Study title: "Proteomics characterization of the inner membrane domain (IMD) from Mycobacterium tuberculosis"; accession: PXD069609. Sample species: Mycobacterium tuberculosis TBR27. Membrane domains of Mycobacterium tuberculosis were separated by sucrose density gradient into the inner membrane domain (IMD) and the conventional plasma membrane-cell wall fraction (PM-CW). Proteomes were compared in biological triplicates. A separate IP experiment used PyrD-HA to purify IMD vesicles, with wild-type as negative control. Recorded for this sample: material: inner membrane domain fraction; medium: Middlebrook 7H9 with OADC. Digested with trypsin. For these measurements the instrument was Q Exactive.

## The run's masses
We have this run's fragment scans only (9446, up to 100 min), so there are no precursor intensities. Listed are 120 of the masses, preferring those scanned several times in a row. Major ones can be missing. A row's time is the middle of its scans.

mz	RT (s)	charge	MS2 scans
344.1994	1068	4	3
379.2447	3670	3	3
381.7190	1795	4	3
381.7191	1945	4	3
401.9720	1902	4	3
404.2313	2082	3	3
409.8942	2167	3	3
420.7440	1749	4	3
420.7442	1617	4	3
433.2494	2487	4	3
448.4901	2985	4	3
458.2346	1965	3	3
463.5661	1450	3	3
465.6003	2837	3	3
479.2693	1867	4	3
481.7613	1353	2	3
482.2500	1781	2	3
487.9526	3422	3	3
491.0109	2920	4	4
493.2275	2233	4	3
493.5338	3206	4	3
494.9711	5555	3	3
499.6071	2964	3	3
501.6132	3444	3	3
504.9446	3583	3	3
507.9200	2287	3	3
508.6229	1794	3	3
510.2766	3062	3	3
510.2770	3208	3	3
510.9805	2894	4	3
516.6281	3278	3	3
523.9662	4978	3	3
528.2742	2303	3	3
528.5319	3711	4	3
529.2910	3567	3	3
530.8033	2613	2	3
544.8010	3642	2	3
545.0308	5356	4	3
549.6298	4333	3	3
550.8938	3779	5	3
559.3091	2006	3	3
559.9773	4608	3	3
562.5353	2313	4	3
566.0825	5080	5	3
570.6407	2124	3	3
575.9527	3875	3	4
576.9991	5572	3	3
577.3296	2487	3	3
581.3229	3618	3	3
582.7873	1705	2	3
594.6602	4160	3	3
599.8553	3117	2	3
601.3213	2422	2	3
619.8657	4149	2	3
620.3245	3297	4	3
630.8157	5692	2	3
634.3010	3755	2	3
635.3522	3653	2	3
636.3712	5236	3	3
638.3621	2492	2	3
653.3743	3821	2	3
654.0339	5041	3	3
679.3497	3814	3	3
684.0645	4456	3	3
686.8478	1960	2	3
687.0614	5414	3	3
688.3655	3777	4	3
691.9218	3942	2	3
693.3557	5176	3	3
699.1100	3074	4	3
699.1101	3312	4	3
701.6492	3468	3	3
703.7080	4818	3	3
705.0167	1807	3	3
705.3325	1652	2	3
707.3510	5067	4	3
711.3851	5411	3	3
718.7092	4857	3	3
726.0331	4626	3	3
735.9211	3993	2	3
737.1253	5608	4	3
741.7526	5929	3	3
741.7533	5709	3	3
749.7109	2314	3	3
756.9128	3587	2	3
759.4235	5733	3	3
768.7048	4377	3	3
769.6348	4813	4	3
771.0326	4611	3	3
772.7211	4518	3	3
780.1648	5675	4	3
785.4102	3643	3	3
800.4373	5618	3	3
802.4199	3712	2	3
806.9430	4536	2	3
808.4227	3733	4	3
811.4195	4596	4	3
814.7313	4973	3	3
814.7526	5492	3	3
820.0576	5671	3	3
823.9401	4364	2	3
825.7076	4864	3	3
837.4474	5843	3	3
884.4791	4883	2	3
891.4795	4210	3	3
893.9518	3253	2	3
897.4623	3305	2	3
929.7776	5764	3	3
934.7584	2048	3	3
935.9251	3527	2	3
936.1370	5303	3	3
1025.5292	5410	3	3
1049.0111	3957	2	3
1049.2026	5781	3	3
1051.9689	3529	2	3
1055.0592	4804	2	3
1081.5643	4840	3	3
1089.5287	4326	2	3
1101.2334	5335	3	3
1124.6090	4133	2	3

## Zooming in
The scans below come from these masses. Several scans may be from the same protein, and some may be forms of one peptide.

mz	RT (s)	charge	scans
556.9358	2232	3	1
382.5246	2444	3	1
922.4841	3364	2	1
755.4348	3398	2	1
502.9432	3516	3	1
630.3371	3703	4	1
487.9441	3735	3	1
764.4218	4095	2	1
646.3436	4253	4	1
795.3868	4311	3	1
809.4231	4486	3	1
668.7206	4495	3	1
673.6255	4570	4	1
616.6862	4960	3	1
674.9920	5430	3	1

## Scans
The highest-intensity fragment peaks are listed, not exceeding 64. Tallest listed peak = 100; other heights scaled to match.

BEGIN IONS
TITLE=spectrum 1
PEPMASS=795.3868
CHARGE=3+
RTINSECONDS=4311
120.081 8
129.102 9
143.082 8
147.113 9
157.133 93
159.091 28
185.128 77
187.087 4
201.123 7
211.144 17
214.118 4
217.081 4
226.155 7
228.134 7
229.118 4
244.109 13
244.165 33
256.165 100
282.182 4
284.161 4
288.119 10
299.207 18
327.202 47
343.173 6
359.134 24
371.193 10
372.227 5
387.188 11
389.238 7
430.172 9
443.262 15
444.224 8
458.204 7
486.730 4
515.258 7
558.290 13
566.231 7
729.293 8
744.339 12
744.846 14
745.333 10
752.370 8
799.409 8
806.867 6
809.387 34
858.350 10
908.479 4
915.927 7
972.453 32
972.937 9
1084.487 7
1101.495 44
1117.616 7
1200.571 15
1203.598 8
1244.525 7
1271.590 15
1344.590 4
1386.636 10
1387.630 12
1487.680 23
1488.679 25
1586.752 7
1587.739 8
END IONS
Annotation: 129.102: y1-18, 143.082: internal AA, 147.113: y1, 157.133: a2, 159.091: W immonium, 185.128: b2, 201.123: internal VT, 217.081: internal TD, 226.155: y2-18, 229.118: internal LD, 244.109: internal GW, 244.165: y2, 256.165: b3, 288.119: internal TDA, 299.207: a4, 327.202: b4, 343.173: internal GWV, 359.134: internal DGW, 371.193: internal AALD, 372.227: y4, 387.188: internal VTDA, 443.262: y5, 444.224: internal GWVT, 458.204: internal DGWV, 486.730: y10^2+, 558.290: y6, 744.339: y15^2+, 744.846: y15^2+ iso1, 752.370: y8, 809.387: y9, 972.453: y10, 972.937: y19^2+, 1101.495: y11, 1200.571: y12, 1271.590: y13, 1386.636: y14, 1387.630: y14 iso1, 1487.680: y15, 1488.679: y15 iso1, 1586.752: y16, 1587.739: y16 iso1
Proposed sequence: AIAALDGWVTDAVEYGGHDAGAPK (0.99)
From: L-cysteine:1D-myo-inositol 2-amino-2-deoxy-alpha-D-glucopyranoside ligase (mshC, P9WJM9)

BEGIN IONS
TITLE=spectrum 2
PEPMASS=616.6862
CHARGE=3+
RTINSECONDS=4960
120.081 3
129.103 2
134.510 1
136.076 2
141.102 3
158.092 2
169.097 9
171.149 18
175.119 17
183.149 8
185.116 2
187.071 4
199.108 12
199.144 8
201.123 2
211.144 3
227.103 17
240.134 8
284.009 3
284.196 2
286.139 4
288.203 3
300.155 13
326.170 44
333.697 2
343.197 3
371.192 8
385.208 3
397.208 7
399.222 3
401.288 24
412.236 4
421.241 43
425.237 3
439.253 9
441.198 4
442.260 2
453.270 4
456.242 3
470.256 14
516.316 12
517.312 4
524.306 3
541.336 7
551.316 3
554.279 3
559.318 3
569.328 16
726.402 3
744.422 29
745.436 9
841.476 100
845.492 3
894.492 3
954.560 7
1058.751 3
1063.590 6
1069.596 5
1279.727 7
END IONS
Annotation: 141.102: internal AP-28, 158.092: y1-17, 169.097: internal AP, 171.149: a2, 175.119: y1, 183.149: internal PL-28, 187.071: internal GE, 199.108: internal PE-28, 199.144: b2, 211.144: internal PL, 227.103: internal PE, 286.139: internal VGE, 288.203: y2, 300.155: internal GEL, 326.170: internal PLD, 371.192: internal GELA, 385.208: b4, 397.208: internal APLD, 399.222: internal VGEL, 401.288: y3, 412.236: y7-18^2+, 421.241: y7^2+, 439.253: internal PLDL, 441.198: internal PEVD, 516.316: y4, 517.312: y4 iso1, 541.336: a6, 551.316: b6-18, 554.279: internal PEVDL, 569.328: b6, 744.422: y6, 745.436: y6 iso1, 841.476: y7, 894.492: b9, 954.560: y8, 1069.596: y9, 1279.727: y11
Proposed sequence: VVGELAPLDLPEVDLLR (0.99)
From: Lipid II isoglutaminyl synthase (glutamine-hydrolyzing) subunit GatD (cobB_3, A0A066S0B4)

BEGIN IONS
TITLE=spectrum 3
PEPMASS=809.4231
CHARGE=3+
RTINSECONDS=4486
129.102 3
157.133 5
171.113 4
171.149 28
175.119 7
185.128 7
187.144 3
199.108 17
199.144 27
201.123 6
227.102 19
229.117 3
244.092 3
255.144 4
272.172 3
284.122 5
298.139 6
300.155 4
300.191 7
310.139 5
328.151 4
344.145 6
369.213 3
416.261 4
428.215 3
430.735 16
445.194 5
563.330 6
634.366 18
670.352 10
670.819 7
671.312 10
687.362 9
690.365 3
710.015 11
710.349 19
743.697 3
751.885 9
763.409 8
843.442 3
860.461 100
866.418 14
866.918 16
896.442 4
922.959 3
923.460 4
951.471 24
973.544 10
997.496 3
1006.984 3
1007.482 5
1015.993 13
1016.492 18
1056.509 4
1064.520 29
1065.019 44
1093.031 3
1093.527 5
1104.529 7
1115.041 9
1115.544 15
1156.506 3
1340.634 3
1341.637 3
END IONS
Annotation: 157.133: a2, 175.119: y1, 185.128: b2, 298.139: internal PEA, 300.155: b3, 310.139: internal PET-18, 328.151: internal PET, 344.145: internal LDD, 416.261: y4, 428.215: b4, 430.735: y8^2+, 445.194: internal TLDD, 563.330: y5, 634.366: y6, 670.352: b6, 670.819: b12^2+, 671.312: b12^2+ iso1, 763.409: y7, 843.442: y8-17, 860.461: y8, 896.442: b8, 923.460: b17-18^2+, 973.544: y9, 997.496: b9, 1340.634: b12, 1341.637: b12 iso1
Proposed sequence: LADQKNPETLDDLLPEAFAVAR (0.99)
From: Protein translocase subunit SecA 1 (secA1, P9WGP5)

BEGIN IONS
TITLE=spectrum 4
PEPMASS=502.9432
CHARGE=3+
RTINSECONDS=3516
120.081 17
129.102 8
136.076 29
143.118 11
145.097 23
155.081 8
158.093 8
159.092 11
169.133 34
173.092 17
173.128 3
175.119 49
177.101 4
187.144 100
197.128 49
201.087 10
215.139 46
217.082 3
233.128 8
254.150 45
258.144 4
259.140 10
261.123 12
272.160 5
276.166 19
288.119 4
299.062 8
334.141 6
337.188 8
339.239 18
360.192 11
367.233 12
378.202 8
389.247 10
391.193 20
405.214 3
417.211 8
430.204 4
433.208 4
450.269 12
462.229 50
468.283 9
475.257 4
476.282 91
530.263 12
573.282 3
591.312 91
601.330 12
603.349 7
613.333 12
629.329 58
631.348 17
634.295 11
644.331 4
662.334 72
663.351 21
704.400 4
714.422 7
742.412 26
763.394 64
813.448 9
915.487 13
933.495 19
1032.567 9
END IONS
Annotation: 136.076: Y immonium, 145.097: internal TA-28, 155.081: internal TA-18, 158.093: y1-17, 173.092: internal TA, 175.119: y1, 187.144: a2, 197.128: b2-18, 215.139: b2, 233.128: internal YP-28, 254.150: internal PVG, 259.140: y2-17, 261.123: internal YP, 272.160: internal GIT, 276.166: y2, 288.119: internal TAD, 360.192: b3-18, 367.233: internal PVGI, 378.202: b3, 389.247: y3, 417.211: internal YPVG, 468.283: internal PVGIT, 475.257: b4, 476.282: y4, 591.312: y5, 603.349: a6, 613.333: b6-18, 631.348: b6, 644.331: y6-18, 763.394: y7, 915.487: y9-18, 933.495: y9, 1032.567: y10
Proposed sequence: TLYPVGITADSLTR (0.99)
From: Protein translocase subunit SecA 1 (secA1, P9WGP5)

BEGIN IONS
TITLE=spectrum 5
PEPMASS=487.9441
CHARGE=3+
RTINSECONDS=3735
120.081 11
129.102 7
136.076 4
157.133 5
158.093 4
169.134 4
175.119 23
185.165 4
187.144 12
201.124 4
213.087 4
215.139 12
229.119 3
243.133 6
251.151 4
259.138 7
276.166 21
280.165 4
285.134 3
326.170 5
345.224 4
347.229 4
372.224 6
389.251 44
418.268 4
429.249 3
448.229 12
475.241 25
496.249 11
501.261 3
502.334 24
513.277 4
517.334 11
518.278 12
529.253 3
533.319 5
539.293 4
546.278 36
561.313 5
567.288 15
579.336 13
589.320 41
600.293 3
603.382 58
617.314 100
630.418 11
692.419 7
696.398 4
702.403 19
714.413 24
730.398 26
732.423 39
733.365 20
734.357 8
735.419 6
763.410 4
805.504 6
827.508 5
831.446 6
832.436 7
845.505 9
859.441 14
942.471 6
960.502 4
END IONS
Annotation: 120.081: F immonium, 158.093: y1-17, 175.119: y1, 187.144: internal TL-28, 215.139: internal TL, 229.119: b4-18^2+, 243.133: internal LE, 259.138: y2-17, 276.166: y2, 372.224: y3-17, 389.251: y3, 475.241: b4, 502.334: y4, 518.278: a5, 529.253: b5-17, 546.278: b5, 589.320: a6, 600.293: b6-17, 603.382: y5, 617.314: b6, 702.403: a7, 714.413: y6-18, 730.398: b7, 732.423: y6, 831.446: a8, 845.505: y7, 859.441: b8, 942.471: b9-18
Proposed sequence: RFNGAALETLLTR (0.99)
From: Protein translocase subunit SecA 1 (secA1, P9WGP5)

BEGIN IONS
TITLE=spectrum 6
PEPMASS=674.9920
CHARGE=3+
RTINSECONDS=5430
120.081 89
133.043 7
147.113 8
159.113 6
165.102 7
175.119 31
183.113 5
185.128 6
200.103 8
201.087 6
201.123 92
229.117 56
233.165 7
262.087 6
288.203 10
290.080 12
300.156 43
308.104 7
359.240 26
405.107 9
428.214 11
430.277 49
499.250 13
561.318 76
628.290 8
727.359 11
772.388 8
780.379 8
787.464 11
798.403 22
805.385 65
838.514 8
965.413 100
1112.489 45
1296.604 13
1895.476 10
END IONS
Annotation: 120.081: F immonium, 133.043: C(cam) immonium, 175.119: y1, 185.128: internal LA, 200.103: internal AQ, 201.087: internal AE, 201.123: a2, 229.117: b2, 262.087: internal C(+57.02)E-28, 288.203: y2, 290.080: internal C(+57.02)E, 300.156: b3, 308.104: internal FC(+57.02), 359.240: y3, 405.107: internal C(+57.02)ED, 428.214: b4, 430.277: y4, 499.250: b5, 561.318: y5, 628.290: b6, 727.359: b7, 780.379: b8-18, 798.403: b8, 805.385: y7, 965.413: y8, 1112.489: y9, 1296.604: y11
Proposed sequence: DLAQAEVALFC(+57.02)EDMAALR (0.99)
From: L-cysteine:1D-myo-inositol 2-amino-2-deoxy-alpha-D-glucopyranoside ligase (mshC, P9WJM9)

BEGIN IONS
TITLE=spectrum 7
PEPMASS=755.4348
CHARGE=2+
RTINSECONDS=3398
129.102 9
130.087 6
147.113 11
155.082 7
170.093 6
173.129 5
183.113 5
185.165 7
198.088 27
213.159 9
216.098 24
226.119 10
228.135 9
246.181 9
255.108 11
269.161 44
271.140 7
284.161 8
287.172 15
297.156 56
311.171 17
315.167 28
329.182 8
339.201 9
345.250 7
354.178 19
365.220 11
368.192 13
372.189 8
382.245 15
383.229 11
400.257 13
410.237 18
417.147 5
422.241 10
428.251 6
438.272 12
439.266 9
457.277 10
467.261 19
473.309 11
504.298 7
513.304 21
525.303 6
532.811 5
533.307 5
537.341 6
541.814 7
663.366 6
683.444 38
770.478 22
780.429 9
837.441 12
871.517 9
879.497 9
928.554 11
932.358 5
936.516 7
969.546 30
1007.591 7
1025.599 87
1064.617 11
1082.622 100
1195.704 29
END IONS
Annotation: 129.102: y1-18, 130.087: y1-17, 147.113: y1, 155.082: internal GP, 185.165: internal VL-28, 198.088: b3-18, 213.159: internal VL, 216.098: b3, 228.135: internal GAV, 246.181: y2, 287.172: a4, 297.156: b4-18, 315.167: b4, 339.201: internal PLGA, 345.250: y3, 400.257: a5, 410.237: b5-18, 428.251: b5, 438.272: internal PLGAV, 467.261: b6-18, 473.309: y5, 504.298: y11-18^2+, 513.304: y11^2+, 532.811: y12-18^2+, 533.307: y12-18^2+ iso1, 537.341: internal PLGAVV, 541.814: y12^2+, 683.444: y7, 770.478: y8, 871.517: y9, 928.554: y10, 1007.591: y11-18, 1025.599: y11, 1064.617: y12-18, 1082.622: y12, 1195.704: y13
Proposed sequence: GGTVLGPGTSPLGAVVK (0.99)
From: Lipid II isoglutaminyl synthase (glutamine-hydrolyzing) subunit GatD (cobB_3, A0A066S0B4)

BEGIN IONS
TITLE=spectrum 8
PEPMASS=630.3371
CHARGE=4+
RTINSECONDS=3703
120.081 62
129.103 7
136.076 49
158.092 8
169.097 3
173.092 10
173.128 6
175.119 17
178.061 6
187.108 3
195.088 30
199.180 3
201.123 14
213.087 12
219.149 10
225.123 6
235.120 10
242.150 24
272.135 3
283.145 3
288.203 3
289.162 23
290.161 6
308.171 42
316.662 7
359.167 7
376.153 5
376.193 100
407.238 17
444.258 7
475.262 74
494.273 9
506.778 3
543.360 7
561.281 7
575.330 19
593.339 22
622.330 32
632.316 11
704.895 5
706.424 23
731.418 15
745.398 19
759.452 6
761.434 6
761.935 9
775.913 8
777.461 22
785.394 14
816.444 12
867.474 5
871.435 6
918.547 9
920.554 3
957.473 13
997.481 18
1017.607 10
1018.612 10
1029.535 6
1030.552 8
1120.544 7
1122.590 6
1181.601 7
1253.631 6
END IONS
Annotation: 120.081: F immonium, 136.076: Y immonium, 158.092: y1-17, 169.097: internal AP, 175.119: y1, 187.108: internal VS, 195.088: b2, 213.087: internal PD, 235.120: internal PH, 272.135: y3-17, 289.162: y3, 290.161: b3-18, 308.171: b3, 359.167: y4-17, 376.153: internal PDY, 376.193: y4, 407.238: b4, 475.262: y5, 494.273: b5, 561.281: internal PASPHA, 575.330: b6-18, 593.339: b6, 622.330: y6, 704.895: b15^2+, 706.424: b7, 759.452: b8-18, 761.434: b16^2+, 761.935: b16^2+ iso1, 777.461: b8, 785.394: y7, 867.474: b18^2+, 871.435: y17^2+, 997.481: y9, 1181.601: y11
Proposed sequence: GHLVSVLAPASPHAALPDYFVSGGR (0.99)
From: Phosphatidyl-myo-inositol mannosyltransferase (pimA, P9WMZ5)

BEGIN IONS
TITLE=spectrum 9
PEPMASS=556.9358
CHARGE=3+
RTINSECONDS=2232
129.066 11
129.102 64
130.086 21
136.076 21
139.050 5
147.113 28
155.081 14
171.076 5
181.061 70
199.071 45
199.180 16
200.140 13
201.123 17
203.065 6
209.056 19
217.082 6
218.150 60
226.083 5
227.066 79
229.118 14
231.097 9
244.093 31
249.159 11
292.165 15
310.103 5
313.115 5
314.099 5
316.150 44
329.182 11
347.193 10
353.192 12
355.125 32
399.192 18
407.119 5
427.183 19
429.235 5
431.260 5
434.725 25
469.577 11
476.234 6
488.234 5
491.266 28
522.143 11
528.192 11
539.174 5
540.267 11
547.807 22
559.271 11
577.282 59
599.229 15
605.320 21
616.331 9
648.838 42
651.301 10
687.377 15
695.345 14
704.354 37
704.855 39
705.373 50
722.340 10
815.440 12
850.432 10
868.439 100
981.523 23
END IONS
Annotation: 129.102: y1-18, 130.086: y1-17, 136.076: Y immonium, 147.113: y1, 200.140: y2-18, 201.123: y2-17, 203.065: internal SD, 217.082: a2, 218.150: y2, 227.066: b2-18, 229.118: internal DL, 231.097: internal TE, 244.093: internal DQ, 292.165: internal YK, 316.150: internal SDL, 329.182: y3-18, 347.193: y3, 353.192: y6^2+, 355.125: b3-18, 429.235: internal SDLI, 434.725: y7^2+, 476.234: y4, 488.234: internal KTEE, 491.266: y8^2+, 547.807: y9^2+, 559.271: y5-18, 577.282: y5, 605.320: y10^2+, 648.838: y11^2+, 704.354: y12-17^2+, 704.855: y12-17^2+ iso1, 705.373: y6, 850.432: y7-18, 868.439: y7, 981.523: y8
Proposed sequence: EDQSDLIYKTEEAK (0.99)
From: Protein translocase subunit SecA 1 (secA1, P9WGP5)

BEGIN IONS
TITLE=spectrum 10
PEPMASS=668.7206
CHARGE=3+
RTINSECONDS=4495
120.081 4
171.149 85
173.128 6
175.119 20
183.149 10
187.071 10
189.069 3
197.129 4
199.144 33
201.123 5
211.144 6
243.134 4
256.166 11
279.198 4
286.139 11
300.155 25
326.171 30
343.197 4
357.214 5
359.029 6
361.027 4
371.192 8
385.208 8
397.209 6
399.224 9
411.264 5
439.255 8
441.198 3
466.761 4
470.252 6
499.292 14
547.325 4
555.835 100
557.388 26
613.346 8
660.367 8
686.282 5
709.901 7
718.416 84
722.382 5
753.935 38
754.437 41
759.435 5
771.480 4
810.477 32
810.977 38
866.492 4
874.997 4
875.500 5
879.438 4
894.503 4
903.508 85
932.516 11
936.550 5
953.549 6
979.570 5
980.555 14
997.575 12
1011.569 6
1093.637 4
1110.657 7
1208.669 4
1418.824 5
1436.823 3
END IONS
Against scan 2, the neutral mass is about 156.10 Da heavier. The peaks in common include that scan's b2, b4 and y1. Moved by the same mass, divided by the ion's charge: that scan's y3 to 557.388 (y4 here), y7 to 997.575 (y8 here), y7^2+ to 499.292 (y8^2+ here), y8 to 1110.657 (y9 here).
Annotation: 171.149: a2, 175.119: y1, 183.149: internal PL-28, 187.071: internal GE, 199.144: b2, 211.144: internal PL, 243.134: internal EL, 256.166: b3, 279.198: y4^2+, 286.139: internal VGE, 300.155: internal GEL, 326.171: internal PLD, 357.214: a4, 371.192: internal GELA, 385.208: b4, 397.209: internal APLD, 399.224: internal VGEL, 439.255: internal PLDL, 441.198: internal PEVD, 499.292: y8^2+, 547.325: y9-17^2+, 555.835: y9^2+, 557.388: y4, 613.346: y10^2+, 709.901: y12-17^2+, 718.416: y12^2+, 753.935: y13^2+, 754.437: y13^2+ iso1, 771.480: y6, 810.477: y14^2+, 810.977: y14^2+ iso1, 866.492: y15-17^2+, 874.997: y15^2+, 875.500: y15^2+ iso1, 903.508: y16^2+, 979.570: y8-18, 980.555: y8-17, 997.575: y8, 1093.637: y9-17, 1110.657: y9, 1208.669: y10-17
Proposed sequence: VVGELAPLDLPEVDLLRR (0.99)
From: Lipid II isoglutaminyl synthase (glutamine-hydrolyzing) subunit GatD (cobB_3, A0A066S0B4)

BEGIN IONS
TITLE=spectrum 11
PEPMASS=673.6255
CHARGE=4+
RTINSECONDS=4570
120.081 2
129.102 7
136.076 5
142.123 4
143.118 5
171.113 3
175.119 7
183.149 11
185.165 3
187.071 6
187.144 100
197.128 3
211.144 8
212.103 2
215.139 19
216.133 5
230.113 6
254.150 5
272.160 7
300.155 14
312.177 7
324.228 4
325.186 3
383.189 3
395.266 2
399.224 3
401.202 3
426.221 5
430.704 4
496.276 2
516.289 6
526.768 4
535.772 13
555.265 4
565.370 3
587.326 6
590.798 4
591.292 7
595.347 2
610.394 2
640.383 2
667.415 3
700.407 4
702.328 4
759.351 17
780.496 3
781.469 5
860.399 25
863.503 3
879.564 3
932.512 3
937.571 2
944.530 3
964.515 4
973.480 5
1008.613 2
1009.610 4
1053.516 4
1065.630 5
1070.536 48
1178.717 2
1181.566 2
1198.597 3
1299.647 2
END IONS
Annotation: 120.081: F immonium, 143.118: internal IG-28, 171.113: internal IG, 175.119: y1, 183.149: internal PL-28, 187.071: internal GE, 187.144: a2, 197.128: b2-18, 211.144: internal PL, 212.103: internal TQ-18, 215.139: b2, 216.133: internal SK, 230.113: internal TQ, 254.150: b3-18, 272.160: b3, 300.155: internal IGE, 312.177: y2, 324.228: internal PLL, 383.189: b4-18, 395.266: internal PLLA, 399.224: internal GELV, 401.202: b4, 426.221: y3, 430.704: y7^2+, 496.276: b5-18, 516.289: internal PLTGF, 526.768: y9-18^2+, 535.772: y9^2+, 555.265: y4, 565.370: internal PLLAGL, 590.798: y10-18^2+, 591.292: y10-17^2+, 595.347: b6-18, 640.383: b13^2+, 702.328: y5, 759.351: y6, 860.399: y7, 932.512: y17^2+, 973.480: y8, 1053.516: y9-17, 1070.536: y9, 1181.566: y10-17, 1198.597: y10, 1299.647: y11
Proposed sequence: TIGELVSKPLLAGLTQPLTGFENHR (0.99)
From: Lipid II isoglutaminyl synthase (glutamine-hydrolyzing) subunit GatD (cobB_3, A0A066S0B4)

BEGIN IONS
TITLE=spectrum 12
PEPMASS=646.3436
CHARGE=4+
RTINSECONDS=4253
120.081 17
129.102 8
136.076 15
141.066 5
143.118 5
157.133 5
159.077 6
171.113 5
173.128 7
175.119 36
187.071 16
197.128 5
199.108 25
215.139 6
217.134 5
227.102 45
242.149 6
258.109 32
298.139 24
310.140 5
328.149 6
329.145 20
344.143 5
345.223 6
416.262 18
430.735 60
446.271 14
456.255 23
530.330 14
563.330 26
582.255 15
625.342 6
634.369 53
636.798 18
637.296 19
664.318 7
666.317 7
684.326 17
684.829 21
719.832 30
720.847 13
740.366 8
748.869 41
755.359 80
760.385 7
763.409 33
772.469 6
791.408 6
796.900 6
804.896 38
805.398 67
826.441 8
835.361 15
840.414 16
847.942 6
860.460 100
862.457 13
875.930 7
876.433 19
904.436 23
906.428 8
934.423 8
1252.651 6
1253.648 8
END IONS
Against scan 3, the neutral mass is about 156.10 Da heavier. Shared peaks include that scan's y1, y4, y5, y6, y7, y8 and y8^2+. Moved by the same mass, divided by the ion's charge: that scan's b3 to 456.255 (b4 here), b6 to 826.441 (b7 here), b12^2+ to 748.869 (b13^2+ here).
Annotation: 120.081: F immonium, 143.118: internal AV-28, 159.077: internal AD-28, 171.113: internal AV, 175.119: y1, 187.071: internal AD, 197.128: internal TL-18, 199.108: internal PE-28, 215.139: internal TL, 227.102: internal PE, 242.149: internal AVA, 298.139: internal PEA, 310.140: internal PET-18, 328.149: internal PET, 344.143: internal LDD, 345.223: y3, 416.262: y4, 430.735: y8^2+, 456.255: b4, 563.330: y5, 634.369: y6, 740.366: b13-17^2+, 748.869: b13^2+, 763.409: y7, 796.900: b14-17^2+, 826.441: b7, 860.460: y8
Proposed sequence: RLADQKNPETLDDLLPEAFAVAR (0.99)
From: Protein translocase subunit SecA 1 (secA1, P9WGP5)

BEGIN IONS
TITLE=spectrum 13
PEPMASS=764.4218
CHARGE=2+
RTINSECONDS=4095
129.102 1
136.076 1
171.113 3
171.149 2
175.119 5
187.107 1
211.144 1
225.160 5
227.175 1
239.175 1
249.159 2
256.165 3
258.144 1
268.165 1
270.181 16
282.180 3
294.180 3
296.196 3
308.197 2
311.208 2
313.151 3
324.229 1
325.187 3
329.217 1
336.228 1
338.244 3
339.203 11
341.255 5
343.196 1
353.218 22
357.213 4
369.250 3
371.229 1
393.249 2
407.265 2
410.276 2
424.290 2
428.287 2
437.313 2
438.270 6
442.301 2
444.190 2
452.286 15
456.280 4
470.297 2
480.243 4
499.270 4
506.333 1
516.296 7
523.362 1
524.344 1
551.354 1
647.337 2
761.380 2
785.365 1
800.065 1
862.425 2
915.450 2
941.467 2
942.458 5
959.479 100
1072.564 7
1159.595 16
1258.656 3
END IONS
Annotation: 171.113: b2, 175.119: y1, 187.107: internal VS, 211.144: internal IP, 256.165: internal GVV, 270.181: b3, 313.151: internal PTN, 341.255: a4, 343.196: internal GVVS, 369.250: b4, 428.287: a5, 438.270: b5-18, 444.190: internal PTNM, 456.280: b5, 480.243: y8^2+, 499.270: y4-17, 516.296: y4, 551.354: b6-18, 647.337: y5, 761.380: y6, 862.425: y7, 941.467: y8-18, 942.458: y8-17, 959.479: y8, 1072.564: y9, 1159.595: y10, 1258.656: y11
Proposed sequence: LGVVSIPTNMPMIR (0.99)
From: Protein translocase subunit SecA 1 (secA1, P9WGP5)

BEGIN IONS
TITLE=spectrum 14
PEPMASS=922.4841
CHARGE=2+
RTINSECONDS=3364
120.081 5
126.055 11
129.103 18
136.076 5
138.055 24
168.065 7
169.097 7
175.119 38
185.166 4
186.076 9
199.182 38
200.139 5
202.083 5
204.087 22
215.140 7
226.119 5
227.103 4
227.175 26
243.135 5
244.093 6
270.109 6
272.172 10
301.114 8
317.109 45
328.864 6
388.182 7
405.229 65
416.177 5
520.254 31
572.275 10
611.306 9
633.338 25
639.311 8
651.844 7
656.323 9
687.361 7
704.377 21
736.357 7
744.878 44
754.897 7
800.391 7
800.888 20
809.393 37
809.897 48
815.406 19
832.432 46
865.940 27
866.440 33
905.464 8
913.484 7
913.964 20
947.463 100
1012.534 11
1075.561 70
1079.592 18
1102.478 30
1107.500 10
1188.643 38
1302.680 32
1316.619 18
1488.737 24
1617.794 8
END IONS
Annotation: 175.119: y1, 199.182: a2, 215.140: internal LE-28, 227.175: b2, 243.135: internal LE, 244.093: internal EN, 301.114: internal GEN, 405.229: y3, 520.254: y4, 633.338: y5, 651.844: y11^2+, 656.323: b6, 704.377: y6, 736.357: y13-17^2+, 744.878: y13^2+, 800.391: y14-18^2+, 800.888: y14-17^2+, 809.393: y14^2+, 809.897: y14^2+ iso1, 815.406: y7-17, 832.432: y7, 865.940: y15^2+, 866.440: y15^2+ iso1, 913.484: p-18^2+, 913.964: p-17^2+, 947.463: y8, 1012.534: b9, 1075.561: y9, 1188.643: y10, 1302.680: y11, 1488.737: y13, 1617.794: y14
Proposed sequence: ILEGENLKDQALDMVR (0.99)
From: Protein translocase subunit SecA 1 (secA1, P9WGP5)

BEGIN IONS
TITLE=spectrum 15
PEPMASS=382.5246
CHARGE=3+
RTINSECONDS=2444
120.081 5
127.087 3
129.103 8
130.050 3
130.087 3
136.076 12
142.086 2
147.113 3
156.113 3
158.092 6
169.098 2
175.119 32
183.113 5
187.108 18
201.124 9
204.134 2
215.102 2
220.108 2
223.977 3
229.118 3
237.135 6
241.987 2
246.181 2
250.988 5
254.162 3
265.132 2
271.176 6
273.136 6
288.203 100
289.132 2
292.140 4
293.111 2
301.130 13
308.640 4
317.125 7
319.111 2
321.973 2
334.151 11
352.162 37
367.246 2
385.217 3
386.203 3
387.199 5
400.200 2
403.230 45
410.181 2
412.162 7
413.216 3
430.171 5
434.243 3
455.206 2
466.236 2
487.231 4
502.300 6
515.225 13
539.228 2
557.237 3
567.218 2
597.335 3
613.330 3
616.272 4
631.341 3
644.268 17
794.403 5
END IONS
Annotation: 136.076: Y immonium, 158.092: y1-17, 175.119: y1, 187.108: a2, 201.124: internal EV-28, 215.102: b2, 229.118: internal EV, 237.135: internal VH, 271.176: y2-17, 273.136: internal HY-28, 288.203: y2, 293.111: internal YE, 301.130: internal HY, 334.151: b3-18, 352.162: b3, 385.217: y3-18, 386.203: y3-17, 400.200: internal VHY, 403.230: y3, 412.162: internal HYE-18, 430.171: internal HYE, 466.236: y7^2+, 487.231: a4, 502.300: y4, 515.225: b4, 613.330: y5-18, 616.272: a5, 631.341: y5, 644.268: b5, 794.403: y6
Proposed sequence: DVHYEVDLR (0.99)
From: Protein translocase subunit SecA 1 (secA1, P9WGP5)

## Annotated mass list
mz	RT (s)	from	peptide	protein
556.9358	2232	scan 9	EDQSDLIYKTEEAK	secA1
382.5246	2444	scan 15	DVHYEVDLR	secA1
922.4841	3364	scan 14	ILEGENLKDQALDMVR	secA1
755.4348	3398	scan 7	GGTVLGPGTSPLGAVVK	Lipid II isoglutaminyl synthase (glutamine-hydrolyzing) subunit GatD (A0A066S0B4)
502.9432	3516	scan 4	TLYPVGITADSLTR	secA1
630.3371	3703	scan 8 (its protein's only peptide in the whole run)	GHLVSVLAPASPHAALPDYFVSGGR	pimA (rests on one peptide)
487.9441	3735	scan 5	RFNGAALETLLTR	secA1
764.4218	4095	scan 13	LGVVSIPTNMPMIR	secA1
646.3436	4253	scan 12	RLADQKNPETLDDLLPEAFAVAR	secA1
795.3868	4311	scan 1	AIAALDGWVTDAVEYGGHDAGAPK	mshC
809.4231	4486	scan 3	LADQKNPETLDDLLPEAFAVAR	secA1
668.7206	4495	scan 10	VVGELAPLDLPEVDLLRR	Lipid II isoglutaminyl synthase (glutamine-hydrolyzing) subunit GatD (A0A066S0B4)
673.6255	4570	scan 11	TIGELVSKPLLAGLTQPLTGFENHR	Lipid II isoglutaminyl synthase (glutamine-hydrolyzing) subunit GatD (A0A066S0B4)
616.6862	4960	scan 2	VVGELAPLDLPEVDLLR	Lipid II isoglutaminyl synthase (glutamine-hydrolyzing) subunit GatD (A0A066S0B4)
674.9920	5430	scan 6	DLAQAEVALFC(+57.02)EDMAALR	mshC

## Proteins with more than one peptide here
- Scans 1 and 6: 2 peptides of L-cysteine:1D-myo-inositol 2-amino-2-deoxy-alpha-D-glucopyranoside ligase (mshC, P9WJM9). These scans cover residues 102-119 and 377-400 of its 414 residues.
- Scans 2, 7, 10 and 11: 4 peptides of Lipid II isoglutaminyl synthase (glutamine-hydrolyzing) subunit GatD (cobB_3, A0A066S0B4). These scans cover residues 129-170 and 212-229 of its 235 residues.
- Scans 3, 4, 5, 9, 12, 13, 14 and 15: 8 peptides of Protein translocase subunit SecA 1 (secA1, P9WGP5). These scans cover residues 49-71, 248-256, 388-415, 593-605, 662-677 and 707-720 of its 949 residues.